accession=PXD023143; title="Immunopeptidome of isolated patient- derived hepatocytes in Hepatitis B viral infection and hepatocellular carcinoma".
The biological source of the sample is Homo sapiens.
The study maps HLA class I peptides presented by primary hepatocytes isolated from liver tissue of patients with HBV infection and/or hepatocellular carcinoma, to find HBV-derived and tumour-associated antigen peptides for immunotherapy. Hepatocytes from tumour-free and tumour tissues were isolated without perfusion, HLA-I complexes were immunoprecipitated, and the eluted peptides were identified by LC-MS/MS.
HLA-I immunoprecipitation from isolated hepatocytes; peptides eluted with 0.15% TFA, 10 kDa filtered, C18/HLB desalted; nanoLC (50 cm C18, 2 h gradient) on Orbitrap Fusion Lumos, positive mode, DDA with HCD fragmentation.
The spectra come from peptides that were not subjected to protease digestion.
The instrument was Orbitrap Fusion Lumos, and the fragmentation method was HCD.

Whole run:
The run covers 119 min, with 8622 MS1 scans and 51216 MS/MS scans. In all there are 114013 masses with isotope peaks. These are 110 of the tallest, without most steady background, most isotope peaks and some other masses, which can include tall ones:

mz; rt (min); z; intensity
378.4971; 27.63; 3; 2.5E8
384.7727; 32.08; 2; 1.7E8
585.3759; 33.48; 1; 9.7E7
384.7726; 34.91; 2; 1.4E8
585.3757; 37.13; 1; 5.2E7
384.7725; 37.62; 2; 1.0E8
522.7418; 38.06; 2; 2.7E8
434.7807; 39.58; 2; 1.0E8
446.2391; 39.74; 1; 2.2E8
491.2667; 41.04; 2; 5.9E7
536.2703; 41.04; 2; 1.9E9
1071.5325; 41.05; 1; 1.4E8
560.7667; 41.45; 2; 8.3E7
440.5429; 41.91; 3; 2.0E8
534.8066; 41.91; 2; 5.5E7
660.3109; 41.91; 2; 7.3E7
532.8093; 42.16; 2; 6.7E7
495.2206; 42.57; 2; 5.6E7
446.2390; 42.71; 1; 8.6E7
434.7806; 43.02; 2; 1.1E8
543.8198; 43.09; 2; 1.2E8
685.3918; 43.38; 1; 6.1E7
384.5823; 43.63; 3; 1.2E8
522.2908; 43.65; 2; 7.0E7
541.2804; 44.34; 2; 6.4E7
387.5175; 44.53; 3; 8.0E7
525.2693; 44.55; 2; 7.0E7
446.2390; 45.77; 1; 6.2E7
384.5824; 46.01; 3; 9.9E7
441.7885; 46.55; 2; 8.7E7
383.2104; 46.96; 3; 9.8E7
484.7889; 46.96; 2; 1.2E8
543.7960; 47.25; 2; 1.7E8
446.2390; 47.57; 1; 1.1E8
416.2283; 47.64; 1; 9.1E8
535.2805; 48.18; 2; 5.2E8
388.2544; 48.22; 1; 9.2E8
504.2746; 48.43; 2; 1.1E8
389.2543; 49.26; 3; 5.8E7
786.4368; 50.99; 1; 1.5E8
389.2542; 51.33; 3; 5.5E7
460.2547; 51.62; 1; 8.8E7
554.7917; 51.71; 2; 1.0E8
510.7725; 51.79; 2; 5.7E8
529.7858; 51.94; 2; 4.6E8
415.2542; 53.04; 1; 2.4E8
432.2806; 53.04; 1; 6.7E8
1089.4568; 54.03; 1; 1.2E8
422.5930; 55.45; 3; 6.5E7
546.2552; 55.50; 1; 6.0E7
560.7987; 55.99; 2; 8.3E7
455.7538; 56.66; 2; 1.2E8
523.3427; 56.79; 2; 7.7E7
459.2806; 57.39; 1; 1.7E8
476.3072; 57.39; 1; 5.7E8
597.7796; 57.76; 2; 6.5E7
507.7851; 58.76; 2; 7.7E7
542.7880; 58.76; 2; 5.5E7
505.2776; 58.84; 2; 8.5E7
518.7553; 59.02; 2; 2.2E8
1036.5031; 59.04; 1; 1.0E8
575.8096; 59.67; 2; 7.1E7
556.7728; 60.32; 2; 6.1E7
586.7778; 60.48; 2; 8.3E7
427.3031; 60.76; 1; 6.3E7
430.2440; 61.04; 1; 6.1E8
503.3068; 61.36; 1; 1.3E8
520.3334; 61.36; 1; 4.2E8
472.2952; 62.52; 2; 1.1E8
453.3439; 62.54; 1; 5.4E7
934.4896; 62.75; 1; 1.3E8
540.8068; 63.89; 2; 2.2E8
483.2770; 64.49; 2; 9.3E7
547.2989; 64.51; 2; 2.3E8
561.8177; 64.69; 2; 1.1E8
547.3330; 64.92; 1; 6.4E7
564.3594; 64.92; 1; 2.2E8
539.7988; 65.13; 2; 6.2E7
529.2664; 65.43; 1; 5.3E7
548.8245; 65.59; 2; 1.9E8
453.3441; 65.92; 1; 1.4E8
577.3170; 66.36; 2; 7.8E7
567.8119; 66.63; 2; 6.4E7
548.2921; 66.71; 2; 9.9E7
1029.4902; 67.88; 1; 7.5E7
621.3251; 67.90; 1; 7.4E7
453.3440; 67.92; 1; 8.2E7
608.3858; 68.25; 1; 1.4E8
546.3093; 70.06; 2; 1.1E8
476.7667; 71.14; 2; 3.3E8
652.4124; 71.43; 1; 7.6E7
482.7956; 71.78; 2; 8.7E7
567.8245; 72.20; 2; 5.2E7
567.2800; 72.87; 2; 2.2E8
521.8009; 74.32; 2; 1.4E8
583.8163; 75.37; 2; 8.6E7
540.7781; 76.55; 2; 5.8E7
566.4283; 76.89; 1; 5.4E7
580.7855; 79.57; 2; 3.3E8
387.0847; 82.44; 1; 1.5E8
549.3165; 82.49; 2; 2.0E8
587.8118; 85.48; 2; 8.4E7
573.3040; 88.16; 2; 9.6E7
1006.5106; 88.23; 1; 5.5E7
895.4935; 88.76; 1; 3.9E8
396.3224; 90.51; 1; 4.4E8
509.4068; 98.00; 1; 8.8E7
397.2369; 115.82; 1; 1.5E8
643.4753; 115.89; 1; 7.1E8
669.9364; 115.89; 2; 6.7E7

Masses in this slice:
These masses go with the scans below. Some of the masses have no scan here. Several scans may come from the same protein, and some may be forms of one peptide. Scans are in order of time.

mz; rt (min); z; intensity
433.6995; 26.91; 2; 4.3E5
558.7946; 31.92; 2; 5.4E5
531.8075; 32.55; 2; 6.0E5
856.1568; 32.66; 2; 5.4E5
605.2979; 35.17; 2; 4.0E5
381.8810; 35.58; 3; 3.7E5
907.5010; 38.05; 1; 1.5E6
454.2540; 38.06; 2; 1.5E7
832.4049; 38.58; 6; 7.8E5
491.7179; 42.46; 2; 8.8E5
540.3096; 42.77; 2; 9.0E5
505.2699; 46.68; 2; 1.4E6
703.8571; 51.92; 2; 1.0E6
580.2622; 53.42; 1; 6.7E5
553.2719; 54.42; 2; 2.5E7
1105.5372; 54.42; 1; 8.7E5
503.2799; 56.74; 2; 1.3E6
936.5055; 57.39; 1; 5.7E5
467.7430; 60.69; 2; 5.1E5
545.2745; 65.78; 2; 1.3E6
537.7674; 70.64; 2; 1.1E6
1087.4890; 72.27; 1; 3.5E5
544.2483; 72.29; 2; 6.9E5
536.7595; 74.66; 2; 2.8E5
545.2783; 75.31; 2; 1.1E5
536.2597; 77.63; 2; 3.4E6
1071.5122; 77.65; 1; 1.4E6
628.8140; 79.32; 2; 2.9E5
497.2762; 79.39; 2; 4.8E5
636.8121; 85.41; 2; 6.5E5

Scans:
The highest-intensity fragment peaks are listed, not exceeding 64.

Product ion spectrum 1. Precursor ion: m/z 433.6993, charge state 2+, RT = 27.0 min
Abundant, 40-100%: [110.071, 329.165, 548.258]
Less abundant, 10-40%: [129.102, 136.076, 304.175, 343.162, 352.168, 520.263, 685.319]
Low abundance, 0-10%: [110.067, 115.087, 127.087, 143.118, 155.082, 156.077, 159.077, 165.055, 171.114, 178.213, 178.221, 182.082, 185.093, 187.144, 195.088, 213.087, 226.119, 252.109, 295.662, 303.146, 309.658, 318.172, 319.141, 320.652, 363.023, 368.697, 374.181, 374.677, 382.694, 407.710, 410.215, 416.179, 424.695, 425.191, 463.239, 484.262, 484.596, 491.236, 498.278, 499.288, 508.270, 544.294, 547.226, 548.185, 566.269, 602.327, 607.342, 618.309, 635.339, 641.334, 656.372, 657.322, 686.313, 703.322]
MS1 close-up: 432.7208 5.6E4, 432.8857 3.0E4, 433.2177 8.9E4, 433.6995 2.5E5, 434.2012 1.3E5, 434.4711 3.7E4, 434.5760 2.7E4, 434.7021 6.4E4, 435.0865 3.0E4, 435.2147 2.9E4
Identified fragments: 182.082 = y(1), 319.141 = y(2), 547.226 = y(6), 491.236 = b(5), 548.258 = b(6), 685.319 = b(7), 343.162 = b(7)++, 303.146 = b(2)-NH3, 463.239 = a(5), 520.263 = a(6), 657.322 = a(7), 424.695 = prec-H2O++, 252.109 = internal-GGH, 110.071 = immonium H, 136.076 = immonium Y
Peptide call: RYGGGGHY (95%)

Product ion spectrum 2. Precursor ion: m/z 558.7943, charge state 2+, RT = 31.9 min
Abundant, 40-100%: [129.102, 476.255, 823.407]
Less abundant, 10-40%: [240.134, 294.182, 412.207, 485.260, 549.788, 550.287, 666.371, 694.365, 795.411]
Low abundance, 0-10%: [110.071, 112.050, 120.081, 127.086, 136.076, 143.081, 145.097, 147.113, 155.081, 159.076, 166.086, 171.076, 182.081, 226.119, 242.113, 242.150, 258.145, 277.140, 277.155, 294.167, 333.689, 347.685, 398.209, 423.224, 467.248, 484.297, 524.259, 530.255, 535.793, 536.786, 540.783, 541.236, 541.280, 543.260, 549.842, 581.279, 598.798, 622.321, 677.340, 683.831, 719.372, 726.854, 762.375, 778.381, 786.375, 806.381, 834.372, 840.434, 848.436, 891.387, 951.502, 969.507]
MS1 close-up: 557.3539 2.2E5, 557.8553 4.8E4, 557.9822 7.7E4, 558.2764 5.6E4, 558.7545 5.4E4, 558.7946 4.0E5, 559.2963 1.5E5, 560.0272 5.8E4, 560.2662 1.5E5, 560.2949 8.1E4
Identified fragments: 166.086 = y(1), 294.182 = y(2), 423.224 = y(3), 294.167 = b(2), 524.259 = b(4), 581.279 = b(5), 694.365 = b(6), 347.685 = b(6)++, 823.407 = b(7), 412.207 = b(7)++, 951.502 = b(8), 476.255 = b(8)++, 277.155 = y(2)-NH3, 277.140 = b(2)-NH3, 677.340 = b(6)-NH3, 806.381 = b(7)-NH3, 467.248 = b(8)-H2O++, 666.371 = a(6), 795.411 = a(7), 549.788 = prec-H2O++, 240.134 = internal-EK-H2O, 258.145 = internal-EK, 110.071 = immonium H, 120.081 = immonium F, 550.287 = prec-H2O++ isotope
Peptide call: HRTEGLEKF (99%)

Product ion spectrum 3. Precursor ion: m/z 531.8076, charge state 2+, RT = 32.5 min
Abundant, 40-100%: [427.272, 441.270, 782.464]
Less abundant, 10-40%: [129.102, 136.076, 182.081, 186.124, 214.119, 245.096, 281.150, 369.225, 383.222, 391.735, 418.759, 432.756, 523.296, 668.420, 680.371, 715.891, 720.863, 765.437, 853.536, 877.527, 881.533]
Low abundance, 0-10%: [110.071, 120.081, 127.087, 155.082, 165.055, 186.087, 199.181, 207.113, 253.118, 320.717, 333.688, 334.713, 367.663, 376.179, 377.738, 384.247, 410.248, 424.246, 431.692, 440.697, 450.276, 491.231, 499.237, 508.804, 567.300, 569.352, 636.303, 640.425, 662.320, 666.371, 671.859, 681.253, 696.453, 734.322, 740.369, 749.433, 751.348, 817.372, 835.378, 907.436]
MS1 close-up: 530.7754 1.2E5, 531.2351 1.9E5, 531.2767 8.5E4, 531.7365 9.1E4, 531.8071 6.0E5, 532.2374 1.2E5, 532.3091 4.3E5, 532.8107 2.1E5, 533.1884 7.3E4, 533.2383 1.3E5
Identified fragments: 182.081 = y(1), 281.150 = y(2), 749.433 = y(6), 877.527 = y(7), 186.087 = b(2), 569.352 = b(5), 668.420 = b(6), 334.713 = b(6)++, 782.464 = b(7), 391.735 = b(7)++, 881.533 = b(8), 441.270 = b(8)++, 765.437 = b(7)-NH3, 383.222 = b(7)-NH3++, 432.756 = b(8)-NH3++, 640.425 = a(6), 853.536 = a(8), 523.296 = prec-NH3++, 186.124 = internal-VN-CO, 214.119 = internal-VN, 136.076 = immonium Y
Peptide call: GQKRVVNVY (99%)

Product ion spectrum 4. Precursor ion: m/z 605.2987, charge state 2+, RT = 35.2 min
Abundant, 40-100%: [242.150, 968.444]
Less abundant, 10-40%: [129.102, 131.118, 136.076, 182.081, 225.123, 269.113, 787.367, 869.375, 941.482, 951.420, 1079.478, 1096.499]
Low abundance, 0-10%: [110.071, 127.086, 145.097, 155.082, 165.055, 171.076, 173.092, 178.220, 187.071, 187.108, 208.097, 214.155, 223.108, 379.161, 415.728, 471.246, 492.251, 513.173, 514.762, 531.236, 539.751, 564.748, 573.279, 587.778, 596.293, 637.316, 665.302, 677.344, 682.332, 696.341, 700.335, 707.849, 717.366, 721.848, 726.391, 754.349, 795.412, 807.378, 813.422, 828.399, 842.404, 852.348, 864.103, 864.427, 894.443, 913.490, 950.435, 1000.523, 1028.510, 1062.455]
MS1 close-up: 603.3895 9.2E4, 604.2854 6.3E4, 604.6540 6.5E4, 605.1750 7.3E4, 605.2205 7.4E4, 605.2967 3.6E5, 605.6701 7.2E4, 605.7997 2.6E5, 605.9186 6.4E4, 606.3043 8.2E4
Identified fragments: 182.081 = y(1), 269.113 = y(2), 754.349 = y(6), 869.375 = y(7), 968.444 = y(8), 1096.499 = y(9), 242.150 = b(2), 726.391 = b(6), 813.422 = b(7), 941.482 = b(8), 471.246 = b(8)++, 1028.510 = b(9), 514.762 = b(9)++, 379.161 = y(3)-H2O, 852.348 = y(7)-NH3, 950.435 = y(8)-H2O, 951.420 = y(8)-NH3, 1079.478 = y(9)-NH3, 539.751 = y(9)-H2O++, 225.123 = b(2)-NH3, 795.412 = b(7)-H2O, 214.155 = a(2), 913.490 = a(8), 1000.523 = a(9), 596.293 = prec-H2O++, 136.076 = immonium Y
Peptide call: IQVDRNSQSY (99%)

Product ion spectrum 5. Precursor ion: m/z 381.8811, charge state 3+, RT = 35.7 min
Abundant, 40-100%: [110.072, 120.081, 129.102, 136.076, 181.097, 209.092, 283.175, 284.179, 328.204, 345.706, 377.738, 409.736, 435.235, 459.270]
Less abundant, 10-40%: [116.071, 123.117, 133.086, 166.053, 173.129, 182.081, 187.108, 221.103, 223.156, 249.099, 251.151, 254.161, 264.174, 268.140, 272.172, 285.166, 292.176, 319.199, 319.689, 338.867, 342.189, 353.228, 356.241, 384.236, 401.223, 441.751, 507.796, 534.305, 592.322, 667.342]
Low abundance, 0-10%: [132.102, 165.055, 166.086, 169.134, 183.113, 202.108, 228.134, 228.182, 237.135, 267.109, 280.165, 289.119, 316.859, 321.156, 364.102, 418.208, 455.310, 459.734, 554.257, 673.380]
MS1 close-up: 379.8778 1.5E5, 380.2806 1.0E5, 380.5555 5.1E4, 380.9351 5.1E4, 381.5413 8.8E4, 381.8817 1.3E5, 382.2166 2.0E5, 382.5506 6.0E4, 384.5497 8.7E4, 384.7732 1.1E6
Identified fragments: 182.081 = y(1), 435.235 = y(3), 534.305 = y(4), 345.706 = y(5)++, 409.736 = y(6)++, 459.270 = y(7)++, 507.796 = y(8)++, 338.867 = y(8)+++, 321.156 = y(2)-NH3, 418.208 = y(3)-NH3, 673.380 = y(5)-NH3, 401.223 = y(6)-NH3++, 209.092 = b(2)-H2O, 592.322 = b(5)-H2O, 353.228 = internal-RVP, 384.236 = internal-VQR, 136.076 = immonium Y
Peptide call: EPVQRVPRY (99%)

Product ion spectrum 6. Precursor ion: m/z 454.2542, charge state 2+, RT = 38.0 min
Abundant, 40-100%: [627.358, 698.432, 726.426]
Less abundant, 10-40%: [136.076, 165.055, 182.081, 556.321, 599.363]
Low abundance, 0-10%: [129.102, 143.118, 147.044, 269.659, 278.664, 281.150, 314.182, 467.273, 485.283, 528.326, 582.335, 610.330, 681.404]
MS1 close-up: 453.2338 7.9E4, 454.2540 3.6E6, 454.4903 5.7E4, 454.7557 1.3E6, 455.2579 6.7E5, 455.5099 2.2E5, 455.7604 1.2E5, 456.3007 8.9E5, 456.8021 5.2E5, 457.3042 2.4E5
Identified fragments: 182.081 = y(1), 281.150 = y(2), 485.283 = b(5), 556.321 = b(6), 278.664 = b(6)++, 627.358 = b(7), 314.182 = b(7)++, 726.426 = b(8), 467.273 = b(5)-H2O, 269.659 = b(6)-H2O++, 610.330 = b(7)-NH3, 528.326 = a(6), 599.363 = a(7), 698.432 = a(8), 136.076 = immonium Y
Peptide call: RVGATAAVY (99%)

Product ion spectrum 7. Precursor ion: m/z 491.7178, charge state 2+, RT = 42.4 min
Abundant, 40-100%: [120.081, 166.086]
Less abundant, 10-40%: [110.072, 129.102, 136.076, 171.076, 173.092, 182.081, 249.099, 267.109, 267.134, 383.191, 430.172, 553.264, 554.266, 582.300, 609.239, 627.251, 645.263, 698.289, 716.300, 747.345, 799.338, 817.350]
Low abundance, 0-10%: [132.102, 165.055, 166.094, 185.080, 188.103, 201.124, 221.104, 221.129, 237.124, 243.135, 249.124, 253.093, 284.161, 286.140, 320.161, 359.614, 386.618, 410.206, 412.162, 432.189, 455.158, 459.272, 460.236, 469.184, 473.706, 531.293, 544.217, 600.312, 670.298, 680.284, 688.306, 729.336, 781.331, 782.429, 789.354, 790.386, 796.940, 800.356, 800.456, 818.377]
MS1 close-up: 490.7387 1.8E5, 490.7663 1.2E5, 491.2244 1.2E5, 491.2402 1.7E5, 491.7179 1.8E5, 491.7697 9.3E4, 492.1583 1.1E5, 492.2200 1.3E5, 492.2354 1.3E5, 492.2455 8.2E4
Identified fragments: 166.086 = y(1), 267.134 = y(2), 553.264 = y(6), 267.109 = b(2), 430.172 = b(3), 544.217 = b(5), 645.263 = b(6), 716.300 = b(7), 817.350 = b(8), 249.124 = y(2)-H2O, 320.161 = y(3)-H2O, 249.099 = b(2)-H2O, 412.162 = b(3)-H2O, 469.184 = b(4)-H2O, 627.251 = b(6)-H2O, 698.289 = b(7)-H2O, 799.338 = b(8)-H2O, 688.306 = a(7), 789.354 = a(8), 173.092 = internal-TA, 110.072 = immonium H, 120.081 = immonium F, 136.076 = immonium Y
Peptide call: EHYGGTATF (99%)

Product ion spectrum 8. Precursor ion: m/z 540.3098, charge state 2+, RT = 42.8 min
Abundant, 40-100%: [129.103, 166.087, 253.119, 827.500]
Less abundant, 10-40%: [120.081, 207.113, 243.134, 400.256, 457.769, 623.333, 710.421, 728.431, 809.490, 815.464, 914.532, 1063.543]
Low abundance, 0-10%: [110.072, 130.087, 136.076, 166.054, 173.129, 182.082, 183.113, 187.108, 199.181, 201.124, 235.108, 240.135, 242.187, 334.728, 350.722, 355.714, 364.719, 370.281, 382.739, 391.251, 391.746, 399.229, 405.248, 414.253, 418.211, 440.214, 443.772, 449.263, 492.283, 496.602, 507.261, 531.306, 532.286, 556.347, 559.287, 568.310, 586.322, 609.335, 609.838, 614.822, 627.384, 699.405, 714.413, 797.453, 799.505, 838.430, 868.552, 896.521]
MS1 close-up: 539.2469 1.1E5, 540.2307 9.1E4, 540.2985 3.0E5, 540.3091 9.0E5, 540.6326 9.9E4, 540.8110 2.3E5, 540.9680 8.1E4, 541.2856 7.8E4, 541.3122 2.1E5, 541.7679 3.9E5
Identified fragments: 166.087 = y(1), 253.119 = y(2), 838.430 = y(8), 242.187 = b(2), 370.281 = b(3), 556.347 = b(5), 627.384 = b(6), 728.431 = b(7), 364.719 = b(7)++, 827.500 = b(8), 414.253 = b(8)++, 914.532 = b(9), 457.769 = b(9)++, 235.108 = y(2)-H2O, 710.421 = b(7)-H2O, 355.714 = b(7)-H2O++, 809.490 = b(8)-H2O, 405.248 = b(8)-H2O++, 896.521 = b(9)-H2O, 799.505 = a(8), 531.306 = prec-H2O++, 173.129 = internal-TV-CO, 183.113 = internal-TV-H2O, 187.108 = internal-VS, 201.124 = internal-TV, 120.081 = immonium F
Peptide call: KLKGEATVSF (99%)

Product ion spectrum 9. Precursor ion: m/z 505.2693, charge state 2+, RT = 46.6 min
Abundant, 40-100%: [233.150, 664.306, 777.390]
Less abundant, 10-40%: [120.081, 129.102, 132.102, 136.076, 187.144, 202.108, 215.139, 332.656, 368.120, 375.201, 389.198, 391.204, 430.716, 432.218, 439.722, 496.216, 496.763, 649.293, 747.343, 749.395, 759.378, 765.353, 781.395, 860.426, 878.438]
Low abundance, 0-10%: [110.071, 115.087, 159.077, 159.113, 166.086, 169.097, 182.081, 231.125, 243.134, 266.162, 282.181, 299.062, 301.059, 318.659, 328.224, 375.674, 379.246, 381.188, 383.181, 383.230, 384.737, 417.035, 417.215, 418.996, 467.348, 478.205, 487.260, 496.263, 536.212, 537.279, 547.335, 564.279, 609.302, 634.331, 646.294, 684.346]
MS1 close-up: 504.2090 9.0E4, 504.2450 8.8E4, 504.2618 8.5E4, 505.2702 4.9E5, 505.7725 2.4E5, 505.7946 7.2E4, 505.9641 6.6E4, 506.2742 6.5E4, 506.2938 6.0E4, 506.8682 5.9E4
Identified fragments: 132.102 = y(1), 233.150 = y(2), 266.162 = b(2), 381.188 = b(3), 496.216 = b(4), 664.306 = b(6), 332.656 = b(6)++, 777.390 = b(7), 389.198 = b(7)++, 878.438 = b(8), 439.722 = b(8)++, 215.139 = y(2)-H2O, 328.224 = y(3)-H2O, 432.218 = y(8)-H2O++, 478.205 = b(4)-H2O, 646.294 = b(6)-H2O, 759.378 = b(7)-H2O, 860.426 = b(8)-H2O, 430.716 = b(8)-H2O++, 749.395 = a(7), 496.263 = prec-H2O++, 169.097 = internal-PA, 282.181 = internal-PAL, 368.120 = internal-HDD, 383.230 = internal-PALT, 110.071 = immonium H, 496.763 = prec-H2O++ isotope
Peptide call: KHDDPALTL (99%)

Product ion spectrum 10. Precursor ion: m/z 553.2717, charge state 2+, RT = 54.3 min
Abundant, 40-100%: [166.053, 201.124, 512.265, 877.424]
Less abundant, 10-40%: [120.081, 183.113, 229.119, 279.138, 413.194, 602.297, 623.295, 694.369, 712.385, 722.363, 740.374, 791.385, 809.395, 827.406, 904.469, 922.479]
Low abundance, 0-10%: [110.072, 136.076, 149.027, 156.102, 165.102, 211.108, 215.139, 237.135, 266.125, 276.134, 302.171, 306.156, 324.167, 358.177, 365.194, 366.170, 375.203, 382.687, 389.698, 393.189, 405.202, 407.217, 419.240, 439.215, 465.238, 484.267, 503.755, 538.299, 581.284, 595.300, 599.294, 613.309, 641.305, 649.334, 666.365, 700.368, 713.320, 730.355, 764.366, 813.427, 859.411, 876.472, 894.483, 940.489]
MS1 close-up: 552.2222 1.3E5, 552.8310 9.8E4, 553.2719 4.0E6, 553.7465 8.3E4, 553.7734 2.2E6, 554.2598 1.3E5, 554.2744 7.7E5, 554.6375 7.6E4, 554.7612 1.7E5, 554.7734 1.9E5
Identified fragments: 166.053 = y(1), 279.138 = y(2), 366.170 = y(3), 465.238 = y(4), 602.297 = y(5), 730.355 = y(6), 877.424 = y(7), 439.215 = y(7)++, 229.119 = b(2), 641.305 = b(5), 740.374 = b(6), 827.406 = b(7), 940.489 = b(8), 215.139 = y(2)-CH4SO, 302.171 = y(3)-CH4SO, 538.299 = y(5)-CH4SO, 813.427 = y(7)-CH4SO, 859.411 = y(7)-H2O, 407.217 = y(7)-CH4SO++, 211.108 = b(2)-H2O, 358.177 = b(3)-H2O, 623.295 = b(5)-H2O, 722.363 = b(6)-H2O, 809.395 = b(7)-H2O, 405.202 = b(7)-H2O++, 922.479 = b(8)-H2O, 201.124 = a(2), 613.309 = a(5), 237.135 = internal-HV, 266.125 = internal-QH, 276.134 = internal-FQ, 306.156 = internal-HVS-H2O, 324.167 = internal-HVS, 365.194 = internal-QHV, 375.203 = internal-VFQ, 413.194 = internal-FQH, 512.265 = internal-VFQH, 110.072 = immonium H, 120.081 = immonium F
Peptide call: EVFQHVSLM[+15.9949] (99%)

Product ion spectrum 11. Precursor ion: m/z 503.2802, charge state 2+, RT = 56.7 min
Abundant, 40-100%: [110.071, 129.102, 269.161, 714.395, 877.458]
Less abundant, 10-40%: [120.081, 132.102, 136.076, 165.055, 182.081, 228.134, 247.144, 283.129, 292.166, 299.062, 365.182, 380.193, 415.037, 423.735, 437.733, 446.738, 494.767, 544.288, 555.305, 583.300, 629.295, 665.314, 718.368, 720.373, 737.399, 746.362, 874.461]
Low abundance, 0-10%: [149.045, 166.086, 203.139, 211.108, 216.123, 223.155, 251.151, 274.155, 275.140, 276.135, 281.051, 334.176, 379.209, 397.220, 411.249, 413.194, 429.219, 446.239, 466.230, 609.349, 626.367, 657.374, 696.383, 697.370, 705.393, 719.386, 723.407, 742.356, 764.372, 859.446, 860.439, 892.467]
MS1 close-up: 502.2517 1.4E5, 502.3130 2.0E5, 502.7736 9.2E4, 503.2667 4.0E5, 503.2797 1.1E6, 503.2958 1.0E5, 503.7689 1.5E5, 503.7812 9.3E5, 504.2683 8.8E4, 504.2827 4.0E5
Identified fragments: 132.102 = y(1), 269.161 = y(2), 397.220 = y(3), 544.288 = y(4), 657.374 = y(5), 714.395 = y(6), 877.458 = y(7), 292.166 = b(2), 737.399 = b(6), 874.461 = b(7), 437.733 = b(7)++, 251.151 = y(2)-H2O, 379.209 = y(3)-H2O, 380.193 = y(3)-NH3, 697.370 = y(6)-NH3, 860.439 = y(7)-NH3, 274.155 = b(2)-H2O, 275.140 = b(2)-NH3, 719.386 = b(6)-H2O, 720.373 = b(6)-NH3, 429.219 = b(7)-NH3++, 494.767 = prec-NH3++, 276.135 = internal-FQ, 334.176 = internal-YGL, 413.194 = internal-FQH, 446.239 = internal-GLFQ, 110.071 = immonium H, 120.081 = immonium F, 136.076 = immonium Y
Peptide call: KYGLFQHI (99%)

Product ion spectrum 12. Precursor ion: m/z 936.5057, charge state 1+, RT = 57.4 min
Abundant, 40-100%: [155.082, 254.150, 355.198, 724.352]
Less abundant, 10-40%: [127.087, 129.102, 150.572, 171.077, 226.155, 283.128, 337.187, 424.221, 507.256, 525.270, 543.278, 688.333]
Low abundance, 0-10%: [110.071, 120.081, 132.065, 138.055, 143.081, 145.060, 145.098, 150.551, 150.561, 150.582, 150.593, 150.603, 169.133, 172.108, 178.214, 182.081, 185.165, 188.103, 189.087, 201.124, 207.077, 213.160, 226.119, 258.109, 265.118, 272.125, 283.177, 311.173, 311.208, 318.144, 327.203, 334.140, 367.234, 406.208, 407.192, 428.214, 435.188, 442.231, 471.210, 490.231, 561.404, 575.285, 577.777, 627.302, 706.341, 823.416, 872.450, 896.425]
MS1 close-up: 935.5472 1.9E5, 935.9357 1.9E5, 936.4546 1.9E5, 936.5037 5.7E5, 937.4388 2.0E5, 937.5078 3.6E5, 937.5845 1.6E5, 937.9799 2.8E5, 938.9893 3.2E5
Identified fragments: 182.081 = y(1), 283.128 = y(2), 471.210 = y(4), 627.302 = y(6), 724.352 = y(7), 823.416 = y(8), 213.160 = b(2), 367.234 = b(4), 265.118 = y(2)-H2O, 706.341 = y(7)-H2O, 185.165 = a(2), 254.150 = internal-VPG, 355.198 = internal-PGVT, 442.231 = internal-PGVTS, 543.278 = internal-PGVTST
Peptide call: IVPGVTSTY (99%)

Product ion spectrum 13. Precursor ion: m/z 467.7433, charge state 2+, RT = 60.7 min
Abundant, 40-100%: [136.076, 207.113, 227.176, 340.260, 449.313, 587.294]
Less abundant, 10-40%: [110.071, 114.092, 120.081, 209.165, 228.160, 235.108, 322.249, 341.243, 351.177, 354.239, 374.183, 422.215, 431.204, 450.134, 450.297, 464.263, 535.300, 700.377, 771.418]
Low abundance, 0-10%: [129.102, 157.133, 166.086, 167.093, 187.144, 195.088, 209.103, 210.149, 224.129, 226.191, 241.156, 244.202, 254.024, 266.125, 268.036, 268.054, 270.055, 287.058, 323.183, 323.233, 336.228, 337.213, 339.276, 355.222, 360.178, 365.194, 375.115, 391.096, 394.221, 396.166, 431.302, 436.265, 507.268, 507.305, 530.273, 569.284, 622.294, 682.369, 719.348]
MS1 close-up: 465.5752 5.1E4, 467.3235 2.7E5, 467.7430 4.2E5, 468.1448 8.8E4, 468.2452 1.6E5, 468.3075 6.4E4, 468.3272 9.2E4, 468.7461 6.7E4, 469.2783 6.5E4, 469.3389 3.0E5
Identified fragments: 166.086 = y(1), 374.183 = y(3), 431.204 = y(4), 530.273 = y(5), 587.294 = y(6), 700.377 = y(7), 771.418 = y(8), 235.108 = b(2), 207.113 = a(2), 266.125 = internal-GHA, 351.177 = internal-GVGH, 365.194 = internal-VGHA, 110.071 = immonium H, 120.081 = immonium F, 136.076 = immonium Y
Peptide call: YAIGVGHAF (99%)

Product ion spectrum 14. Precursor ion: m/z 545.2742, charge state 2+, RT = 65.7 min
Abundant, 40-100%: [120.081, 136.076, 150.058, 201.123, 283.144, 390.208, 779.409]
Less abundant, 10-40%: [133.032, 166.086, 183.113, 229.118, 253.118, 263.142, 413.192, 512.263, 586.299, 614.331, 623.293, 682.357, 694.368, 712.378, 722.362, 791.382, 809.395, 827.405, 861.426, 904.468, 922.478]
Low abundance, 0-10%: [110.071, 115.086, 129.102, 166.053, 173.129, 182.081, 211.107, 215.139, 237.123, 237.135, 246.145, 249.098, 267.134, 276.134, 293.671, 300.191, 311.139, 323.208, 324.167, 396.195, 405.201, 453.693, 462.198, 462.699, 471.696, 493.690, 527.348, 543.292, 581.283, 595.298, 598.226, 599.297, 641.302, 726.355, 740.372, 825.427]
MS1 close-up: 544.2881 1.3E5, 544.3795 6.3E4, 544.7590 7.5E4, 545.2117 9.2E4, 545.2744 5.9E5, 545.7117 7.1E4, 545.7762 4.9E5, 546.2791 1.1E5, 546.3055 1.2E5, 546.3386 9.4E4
Compared with scan 10, this peptide measures about 16.00 Da lighter. Recurring here: that scan's b(2), b(5), b(6) and b(7). Shifted by that mass: scan 10's y(1) to 150.058, y(2) to 263.142, y(5) to 586.299, y(7) to 861.426.
Identified fragments: 150.058 = y(1), 263.142 = y(2), 586.299 = y(5), 861.426 = y(7), 229.118 = b(2), 641.302 = b(5), 740.372 = b(6), 827.405 = b(7), 211.107 = b(2)-H2O, 623.293 = b(5)-H2O, 722.362 = b(6)-H2O, 809.395 = b(7)-H2O, 405.201 = b(7)-H2O++, 922.478 = b(8)-H2O, 201.123 = a(2), 712.378 = a(6), 300.191 = internal-VSL, 324.167 = internal-HVS, 413.192 = internal-FQH, 512.263 = internal-VFQH, 110.071 = immonium H, 120.081 = immonium F
Peptide call: EVFQHVSLM (99%)

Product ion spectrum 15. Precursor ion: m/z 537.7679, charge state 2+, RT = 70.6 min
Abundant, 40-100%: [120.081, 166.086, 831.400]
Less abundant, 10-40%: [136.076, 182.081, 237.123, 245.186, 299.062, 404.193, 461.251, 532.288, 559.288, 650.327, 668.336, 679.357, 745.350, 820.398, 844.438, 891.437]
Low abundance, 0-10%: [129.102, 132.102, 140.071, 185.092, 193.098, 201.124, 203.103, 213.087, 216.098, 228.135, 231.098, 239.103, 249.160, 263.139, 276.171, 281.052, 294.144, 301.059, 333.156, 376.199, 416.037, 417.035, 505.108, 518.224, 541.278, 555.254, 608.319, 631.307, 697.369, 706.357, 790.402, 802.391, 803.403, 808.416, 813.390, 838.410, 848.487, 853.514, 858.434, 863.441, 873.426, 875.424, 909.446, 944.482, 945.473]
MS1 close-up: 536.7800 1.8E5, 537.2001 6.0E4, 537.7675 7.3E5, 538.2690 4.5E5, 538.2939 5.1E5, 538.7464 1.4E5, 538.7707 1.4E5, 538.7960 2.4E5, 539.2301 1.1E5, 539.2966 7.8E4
Identified fragments: 166.086 = y(1), 237.123 = y(2), 294.144 = y(3), 697.369 = y(7), 844.438 = y(8), 945.473 = y(9), 231.098 = b(2), 838.410 = b(8), 909.446 = b(9), 333.156 = y(4)-H2O, 213.087 = b(2)-H2O, 559.288 = b(5)-H2O, 706.357 = b(6)-H2O, 820.398 = b(8)-H2O, 891.437 = b(9)-H2O, 203.103 = a(2), 120.081 = immonium F
Peptide call: ETFKAFGGAF (99%)

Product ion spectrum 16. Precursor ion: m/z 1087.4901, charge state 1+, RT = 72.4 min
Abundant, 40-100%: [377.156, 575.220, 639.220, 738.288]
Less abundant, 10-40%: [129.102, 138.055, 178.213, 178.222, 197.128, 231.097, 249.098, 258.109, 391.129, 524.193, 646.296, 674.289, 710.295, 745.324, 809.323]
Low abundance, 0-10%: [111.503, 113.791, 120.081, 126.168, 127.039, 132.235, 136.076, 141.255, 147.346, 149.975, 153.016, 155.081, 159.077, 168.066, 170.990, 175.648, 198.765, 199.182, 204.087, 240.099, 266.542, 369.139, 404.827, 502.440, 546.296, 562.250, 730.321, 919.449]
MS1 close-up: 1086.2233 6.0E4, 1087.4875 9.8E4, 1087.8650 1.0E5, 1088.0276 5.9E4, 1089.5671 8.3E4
Identified fragments: 249.098 = b(2), 377.156 = b(3), 524.193 = b(4), 639.220 = b(5), 738.288 = b(6), 809.323 = b(7), 546.296 = y(5)-H2O, 575.220 = b(5)-CH4SO, 674.289 = b(6)-CH4SO, 745.324 = b(7)-CH4SO, 710.295 = a(6), 391.129 = internal-QM[+15.9949]D, 120.081 = immonium F
Peptide call: [-17.0265]-QHQM[+15.9949]DVAFL (99%)

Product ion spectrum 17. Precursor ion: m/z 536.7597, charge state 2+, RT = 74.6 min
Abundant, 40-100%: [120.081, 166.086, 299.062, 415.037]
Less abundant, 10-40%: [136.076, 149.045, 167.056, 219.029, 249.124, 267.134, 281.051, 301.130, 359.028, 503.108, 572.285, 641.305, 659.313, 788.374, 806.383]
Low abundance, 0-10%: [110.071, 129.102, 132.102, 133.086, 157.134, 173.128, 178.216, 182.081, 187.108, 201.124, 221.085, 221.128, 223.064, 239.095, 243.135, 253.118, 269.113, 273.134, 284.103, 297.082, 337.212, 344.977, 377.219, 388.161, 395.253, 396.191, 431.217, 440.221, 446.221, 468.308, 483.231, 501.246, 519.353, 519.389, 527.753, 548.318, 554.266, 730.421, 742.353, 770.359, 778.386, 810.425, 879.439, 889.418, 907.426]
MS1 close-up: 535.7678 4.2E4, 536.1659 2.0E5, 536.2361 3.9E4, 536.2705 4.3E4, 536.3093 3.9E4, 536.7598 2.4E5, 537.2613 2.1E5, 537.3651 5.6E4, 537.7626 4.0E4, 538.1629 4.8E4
Identified fragments: 166.086 = y(1), 267.134 = y(2), 301.130 = b(2), 388.161 = b(3), 501.246 = b(4), 572.285 = b(5), 659.313 = b(6), 806.383 = b(7), 907.426 = b(8), 249.124 = y(2)-H2O, 396.191 = y(3)-H2O, 446.221 = y(8)-H2O++, 483.231 = b(4)-H2O, 641.305 = b(6)-H2O, 788.374 = b(7)-H2O, 889.418 = b(8)-H2O, 273.134 = a(2), 778.386 = a(7), 879.439 = a(8), 527.753 = prec-H2O++, 173.128 = internal-SL-CO, 201.124 = internal-SL, 110.071 = immonium H, 120.081 = immonium F, 136.076 = immonium Y
Peptide call: YHSLASFTF (99%)

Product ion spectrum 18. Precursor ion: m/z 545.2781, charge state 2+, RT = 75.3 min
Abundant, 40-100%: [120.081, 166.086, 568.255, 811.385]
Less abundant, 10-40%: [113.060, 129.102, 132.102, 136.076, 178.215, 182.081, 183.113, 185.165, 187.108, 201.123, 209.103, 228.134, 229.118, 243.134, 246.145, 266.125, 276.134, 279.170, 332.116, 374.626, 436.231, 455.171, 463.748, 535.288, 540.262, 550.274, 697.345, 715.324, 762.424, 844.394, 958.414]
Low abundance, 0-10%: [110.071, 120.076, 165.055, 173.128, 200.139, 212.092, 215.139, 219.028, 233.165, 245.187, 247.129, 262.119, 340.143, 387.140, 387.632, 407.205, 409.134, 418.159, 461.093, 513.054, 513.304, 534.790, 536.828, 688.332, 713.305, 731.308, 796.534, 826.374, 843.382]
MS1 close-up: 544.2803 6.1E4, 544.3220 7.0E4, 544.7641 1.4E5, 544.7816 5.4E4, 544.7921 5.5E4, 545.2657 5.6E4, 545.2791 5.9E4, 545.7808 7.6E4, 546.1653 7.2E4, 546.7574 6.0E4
Identified fragments: 166.086 = y(1), 279.170 = y(2), 266.125 = b(2), 436.231 = b(4), 550.274 = b(5), 697.345 = b(6), 811.385 = b(7), 110.071 = immonium H, 120.081 = immonium F
Peptide call: HQAVNFNIF (99%)
Likely also present: AHMDIFQNL (2+, m/z 544.76): 132.102 = y(1), 209.103 = b(2), 246.145 = y(2), 340.143 = b(3), 455.171 = b(4), 568.255 = b(5), 715.324 = b(6), 843.382 = b(7)

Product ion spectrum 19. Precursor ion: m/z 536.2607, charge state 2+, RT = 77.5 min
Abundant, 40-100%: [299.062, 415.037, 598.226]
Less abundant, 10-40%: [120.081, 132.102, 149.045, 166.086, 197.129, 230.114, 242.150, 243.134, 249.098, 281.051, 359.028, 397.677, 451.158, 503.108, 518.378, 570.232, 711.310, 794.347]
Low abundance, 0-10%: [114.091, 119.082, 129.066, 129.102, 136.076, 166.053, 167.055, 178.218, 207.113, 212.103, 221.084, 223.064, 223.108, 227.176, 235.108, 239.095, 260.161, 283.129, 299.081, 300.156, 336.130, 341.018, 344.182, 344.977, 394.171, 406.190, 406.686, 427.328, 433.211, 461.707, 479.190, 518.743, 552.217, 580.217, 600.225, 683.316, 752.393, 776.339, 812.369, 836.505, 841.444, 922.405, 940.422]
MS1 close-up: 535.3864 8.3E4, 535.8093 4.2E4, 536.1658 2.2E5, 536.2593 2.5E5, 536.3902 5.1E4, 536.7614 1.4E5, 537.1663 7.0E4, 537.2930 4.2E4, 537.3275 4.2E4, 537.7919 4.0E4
Identified fragments: 132.102 = y(1), 260.161 = y(2), 249.098 = b(2), 336.130 = b(3), 451.158 = b(4), 598.226 = b(5), 711.310 = b(6), 406.686 = b(7)++, 940.422 = b(8), 114.091 = y(1)-H2O, 242.150 = y(2)-H2O, 243.134 = y(2)-NH3, 344.182 = y(3)-NH3, 580.217 = b(5)-H2O, 794.347 = b(7)-H2O, 397.677 = b(7)-H2O++, 922.405 = b(8)-H2O, 461.707 = b(8)-H2O++, 570.232 = a(5), 683.316 = a(6), 120.081 = immonium F
Peptide call: [-17.0265]-QHSDFLTQI (99%)

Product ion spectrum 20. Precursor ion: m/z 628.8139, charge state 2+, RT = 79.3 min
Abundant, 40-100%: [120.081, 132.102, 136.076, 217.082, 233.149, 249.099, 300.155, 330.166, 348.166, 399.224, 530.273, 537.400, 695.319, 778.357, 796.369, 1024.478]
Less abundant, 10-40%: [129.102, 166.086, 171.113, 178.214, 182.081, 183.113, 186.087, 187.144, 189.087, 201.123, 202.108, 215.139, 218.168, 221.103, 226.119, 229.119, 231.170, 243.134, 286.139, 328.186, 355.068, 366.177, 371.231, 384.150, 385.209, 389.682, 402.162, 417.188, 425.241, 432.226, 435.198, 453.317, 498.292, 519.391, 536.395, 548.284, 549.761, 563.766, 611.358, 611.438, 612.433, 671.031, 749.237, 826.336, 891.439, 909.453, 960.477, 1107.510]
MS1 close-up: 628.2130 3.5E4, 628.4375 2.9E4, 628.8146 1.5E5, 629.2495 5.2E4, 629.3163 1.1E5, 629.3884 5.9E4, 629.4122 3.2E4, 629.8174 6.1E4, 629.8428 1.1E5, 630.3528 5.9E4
Identified fragments: 132.102 = y(1), 233.149 = y(2), 249.099 = b(2), 348.166 = b(3), 435.198 = b(4), 548.284 = b(5), 695.319 = b(6), 796.369 = b(7), 909.453 = b(8), 1024.478 = b(9), 215.139 = y(2)-H2O, 330.166 = y(3)-H2O, 417.188 = b(4)-H2O, 530.273 = b(5)-H2O, 778.357 = b(7)-H2O, 389.682 = b(7)-H2O++, 891.439 = b(8)-H2O, 960.477 = b(9)-CH4SO, 1107.510 = b(10)-H2O, 221.103 = a(2), 183.113 = internal-SL-H2O, 189.087 = internal-DT-CO, 201.123 = internal-SL, 217.082 = internal-DT, 229.119 = internal-LD
Peptide call: [-17.0265]-QHVSLM[+15.9949]TLDTI (99%)

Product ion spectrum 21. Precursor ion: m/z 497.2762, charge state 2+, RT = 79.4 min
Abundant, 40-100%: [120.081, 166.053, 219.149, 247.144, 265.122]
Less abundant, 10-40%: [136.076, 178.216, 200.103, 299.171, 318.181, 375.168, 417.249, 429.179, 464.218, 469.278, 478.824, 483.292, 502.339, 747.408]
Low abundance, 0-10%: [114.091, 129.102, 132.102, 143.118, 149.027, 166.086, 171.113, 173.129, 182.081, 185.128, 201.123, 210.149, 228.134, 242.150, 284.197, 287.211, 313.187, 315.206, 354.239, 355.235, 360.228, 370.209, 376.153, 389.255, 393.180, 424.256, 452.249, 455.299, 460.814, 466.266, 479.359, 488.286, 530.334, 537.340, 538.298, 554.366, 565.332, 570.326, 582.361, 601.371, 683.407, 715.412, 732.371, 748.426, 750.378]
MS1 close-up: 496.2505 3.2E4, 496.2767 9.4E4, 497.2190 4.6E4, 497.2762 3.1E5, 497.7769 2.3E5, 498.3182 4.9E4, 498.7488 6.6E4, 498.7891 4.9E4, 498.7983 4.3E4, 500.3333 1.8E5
Identified fragments: 166.053 = y(1), 265.122 = y(2), 393.180 = y(3), 464.218 = y(4), 747.408 = y(7), 247.144 = b(2), 360.228 = b(3), 417.249 = b(4), 530.334 = b(5), 601.371 = b(6), 201.123 = y(2)-CH4SO, 375.168 = y(3)-H2O, 376.153 = y(3)-NH3, 570.326 = y(6)-CH4SO, 683.407 = y(7)-CH4SO, 219.149 = a(2), 389.255 = a(4), 502.339 = a(5), 143.118 = internal-IG-CO, 171.113 = internal-IG, 185.128 = internal-IA, 200.103 = internal-AQ, 228.134 = internal-QV, 242.150 = internal-GIA, 284.197 = internal-IGI, 299.171 = internal-AQV, 313.187 = internal-IAQ, 355.235 = internal-IGIA, 370.209 = internal-GIAQ, 120.081 = immonium F
Peptide call: FVIGIAQVM[+15.9949] (99%)

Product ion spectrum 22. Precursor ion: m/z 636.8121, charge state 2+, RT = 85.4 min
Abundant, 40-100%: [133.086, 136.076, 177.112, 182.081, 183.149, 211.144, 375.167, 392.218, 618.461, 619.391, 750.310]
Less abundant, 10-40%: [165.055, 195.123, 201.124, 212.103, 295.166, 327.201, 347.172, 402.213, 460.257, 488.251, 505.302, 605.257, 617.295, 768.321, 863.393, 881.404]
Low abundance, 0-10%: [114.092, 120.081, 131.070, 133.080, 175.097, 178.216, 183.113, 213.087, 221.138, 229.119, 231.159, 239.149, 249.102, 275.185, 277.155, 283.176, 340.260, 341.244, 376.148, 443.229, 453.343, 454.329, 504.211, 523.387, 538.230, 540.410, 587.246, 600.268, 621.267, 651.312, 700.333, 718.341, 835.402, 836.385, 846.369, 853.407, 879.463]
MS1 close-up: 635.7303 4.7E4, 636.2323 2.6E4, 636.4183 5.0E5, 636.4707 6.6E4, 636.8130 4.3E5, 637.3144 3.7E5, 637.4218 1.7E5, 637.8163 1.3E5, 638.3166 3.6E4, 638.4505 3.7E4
Identified fragments: 182.081 = y(1), 295.166 = y(2), 392.218 = y(3), 505.302 = y(4), 879.463 = y(7), 605.257 = b(5), 768.321 = b(6), 881.404 = b(7), 277.155 = y(2)-H2O, 213.087 = b(2)-H2O, 376.148 = b(3)-H2O, 587.246 = b(5)-H2O, 750.310 = b(6)-H2O, 863.393 = b(7)-H2O, 853.407 = a(7), 375.167 = internal-YPN, 488.251 = internal-PNYL, 538.230 = internal-YPNY, 136.076 = immonium Y
Peptide call: ETYPNYLPLY (99%)

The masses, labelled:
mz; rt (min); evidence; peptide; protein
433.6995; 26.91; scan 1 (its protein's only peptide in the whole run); RYGGGGHY; RBMXL3 (rests on one peptide)
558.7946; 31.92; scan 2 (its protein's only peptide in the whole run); HRTEGLEKF; PLCD1 (rests on one peptide)
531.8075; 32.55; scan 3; GQKRVVNVY; BTAF1
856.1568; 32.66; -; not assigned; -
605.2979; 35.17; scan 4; IQVDRNSQSY; CYP4A11 (or a close relative)
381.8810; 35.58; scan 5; EPVQRVPRY; FGD3
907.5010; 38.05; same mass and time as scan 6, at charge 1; RVGATAAVY; H2AZ1 (or a close relative)
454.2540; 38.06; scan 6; RVGATAAVY; H2AZ1 (or a close relative)
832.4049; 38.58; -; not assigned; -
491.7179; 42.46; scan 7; EHYGGTATF; GALK1
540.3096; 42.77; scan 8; KLKGEATVSF; FUS
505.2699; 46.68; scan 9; KHDDPALTL; PDXDC1
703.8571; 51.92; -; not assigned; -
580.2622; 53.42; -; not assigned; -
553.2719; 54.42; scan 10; EVFQHVSLM[+15.9949]; CYP4A11 (or a close relative)
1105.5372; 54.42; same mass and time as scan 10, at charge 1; EVFQHVSLM[+15.9949]; CYP4A11 (or a close relative)
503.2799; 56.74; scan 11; KYGLFQHI; DHCR24
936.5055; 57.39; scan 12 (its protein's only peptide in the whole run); IVPGVTSTY; C8orf58 (rests on one peptide)
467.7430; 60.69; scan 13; YAIGVGHAF; ITGAD
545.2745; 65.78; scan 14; EVFQHVSLM; CYP4A11 (or a close relative)
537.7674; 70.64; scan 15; ETFKAFGGAF; FGD3
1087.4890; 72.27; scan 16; [-17.0265]-QHQM[+15.9949]DVAFL; PDXDC1 (or a close relative)
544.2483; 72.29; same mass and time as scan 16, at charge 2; [-17.0265]-QHQM[+15.9949]DVAFL; PDXDC1 (or a close relative)
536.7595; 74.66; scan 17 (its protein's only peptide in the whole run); YHSLASFTF; SESN1 (rests on one peptide)
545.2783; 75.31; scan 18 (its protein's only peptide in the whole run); HQAVNFNIF; DPYS (rests on one peptide)
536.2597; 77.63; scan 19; [-17.0265]-QHSDFLTQI; ITGAD
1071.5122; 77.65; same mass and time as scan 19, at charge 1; [-17.0265]-QHSDFLTQI; ITGAD
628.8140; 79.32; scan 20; [-17.0265]-QHVSLM[+15.9949]TLDTI; CYP4A11 (or a close relative)
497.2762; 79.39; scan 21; FVIGIAQVM[+15.9949]; ABCA5
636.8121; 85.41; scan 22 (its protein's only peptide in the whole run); ETYPNYLPLY; TPP2 (rests on one peptide)

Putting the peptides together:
- Scans 4, 10, 14 and 20: 3 peptides of Cytochrome P450 4A11 (CYP4A11, Q02928). These scans cover residues 184-197 and 208-217 of its 519 residues. Each could also come from a close relative.
- Scans 5 and 15: 2 peptides of FYVE, RhoGEF and PH domain-containing protein 3 (FGD3, Q5JSP0). These scans cover residues 295-303 and 476-485 of its 725 residues.
- Scans 9 and 16: 2 peptides of Pyridoxal-dependent decarboxylase domain-containing protein 1 (PDXDC1, Q6P996). These scans cover residues 213-221 and 315-323 of its 788 residues. 1 of the peptides could also come from a close relative.
- Scans 13 and 19: 2 peptides of Integrin alpha-D (ITGAD, Q13349). These scans cover residues 283-291 and 1001-1009 of its 1161 residues.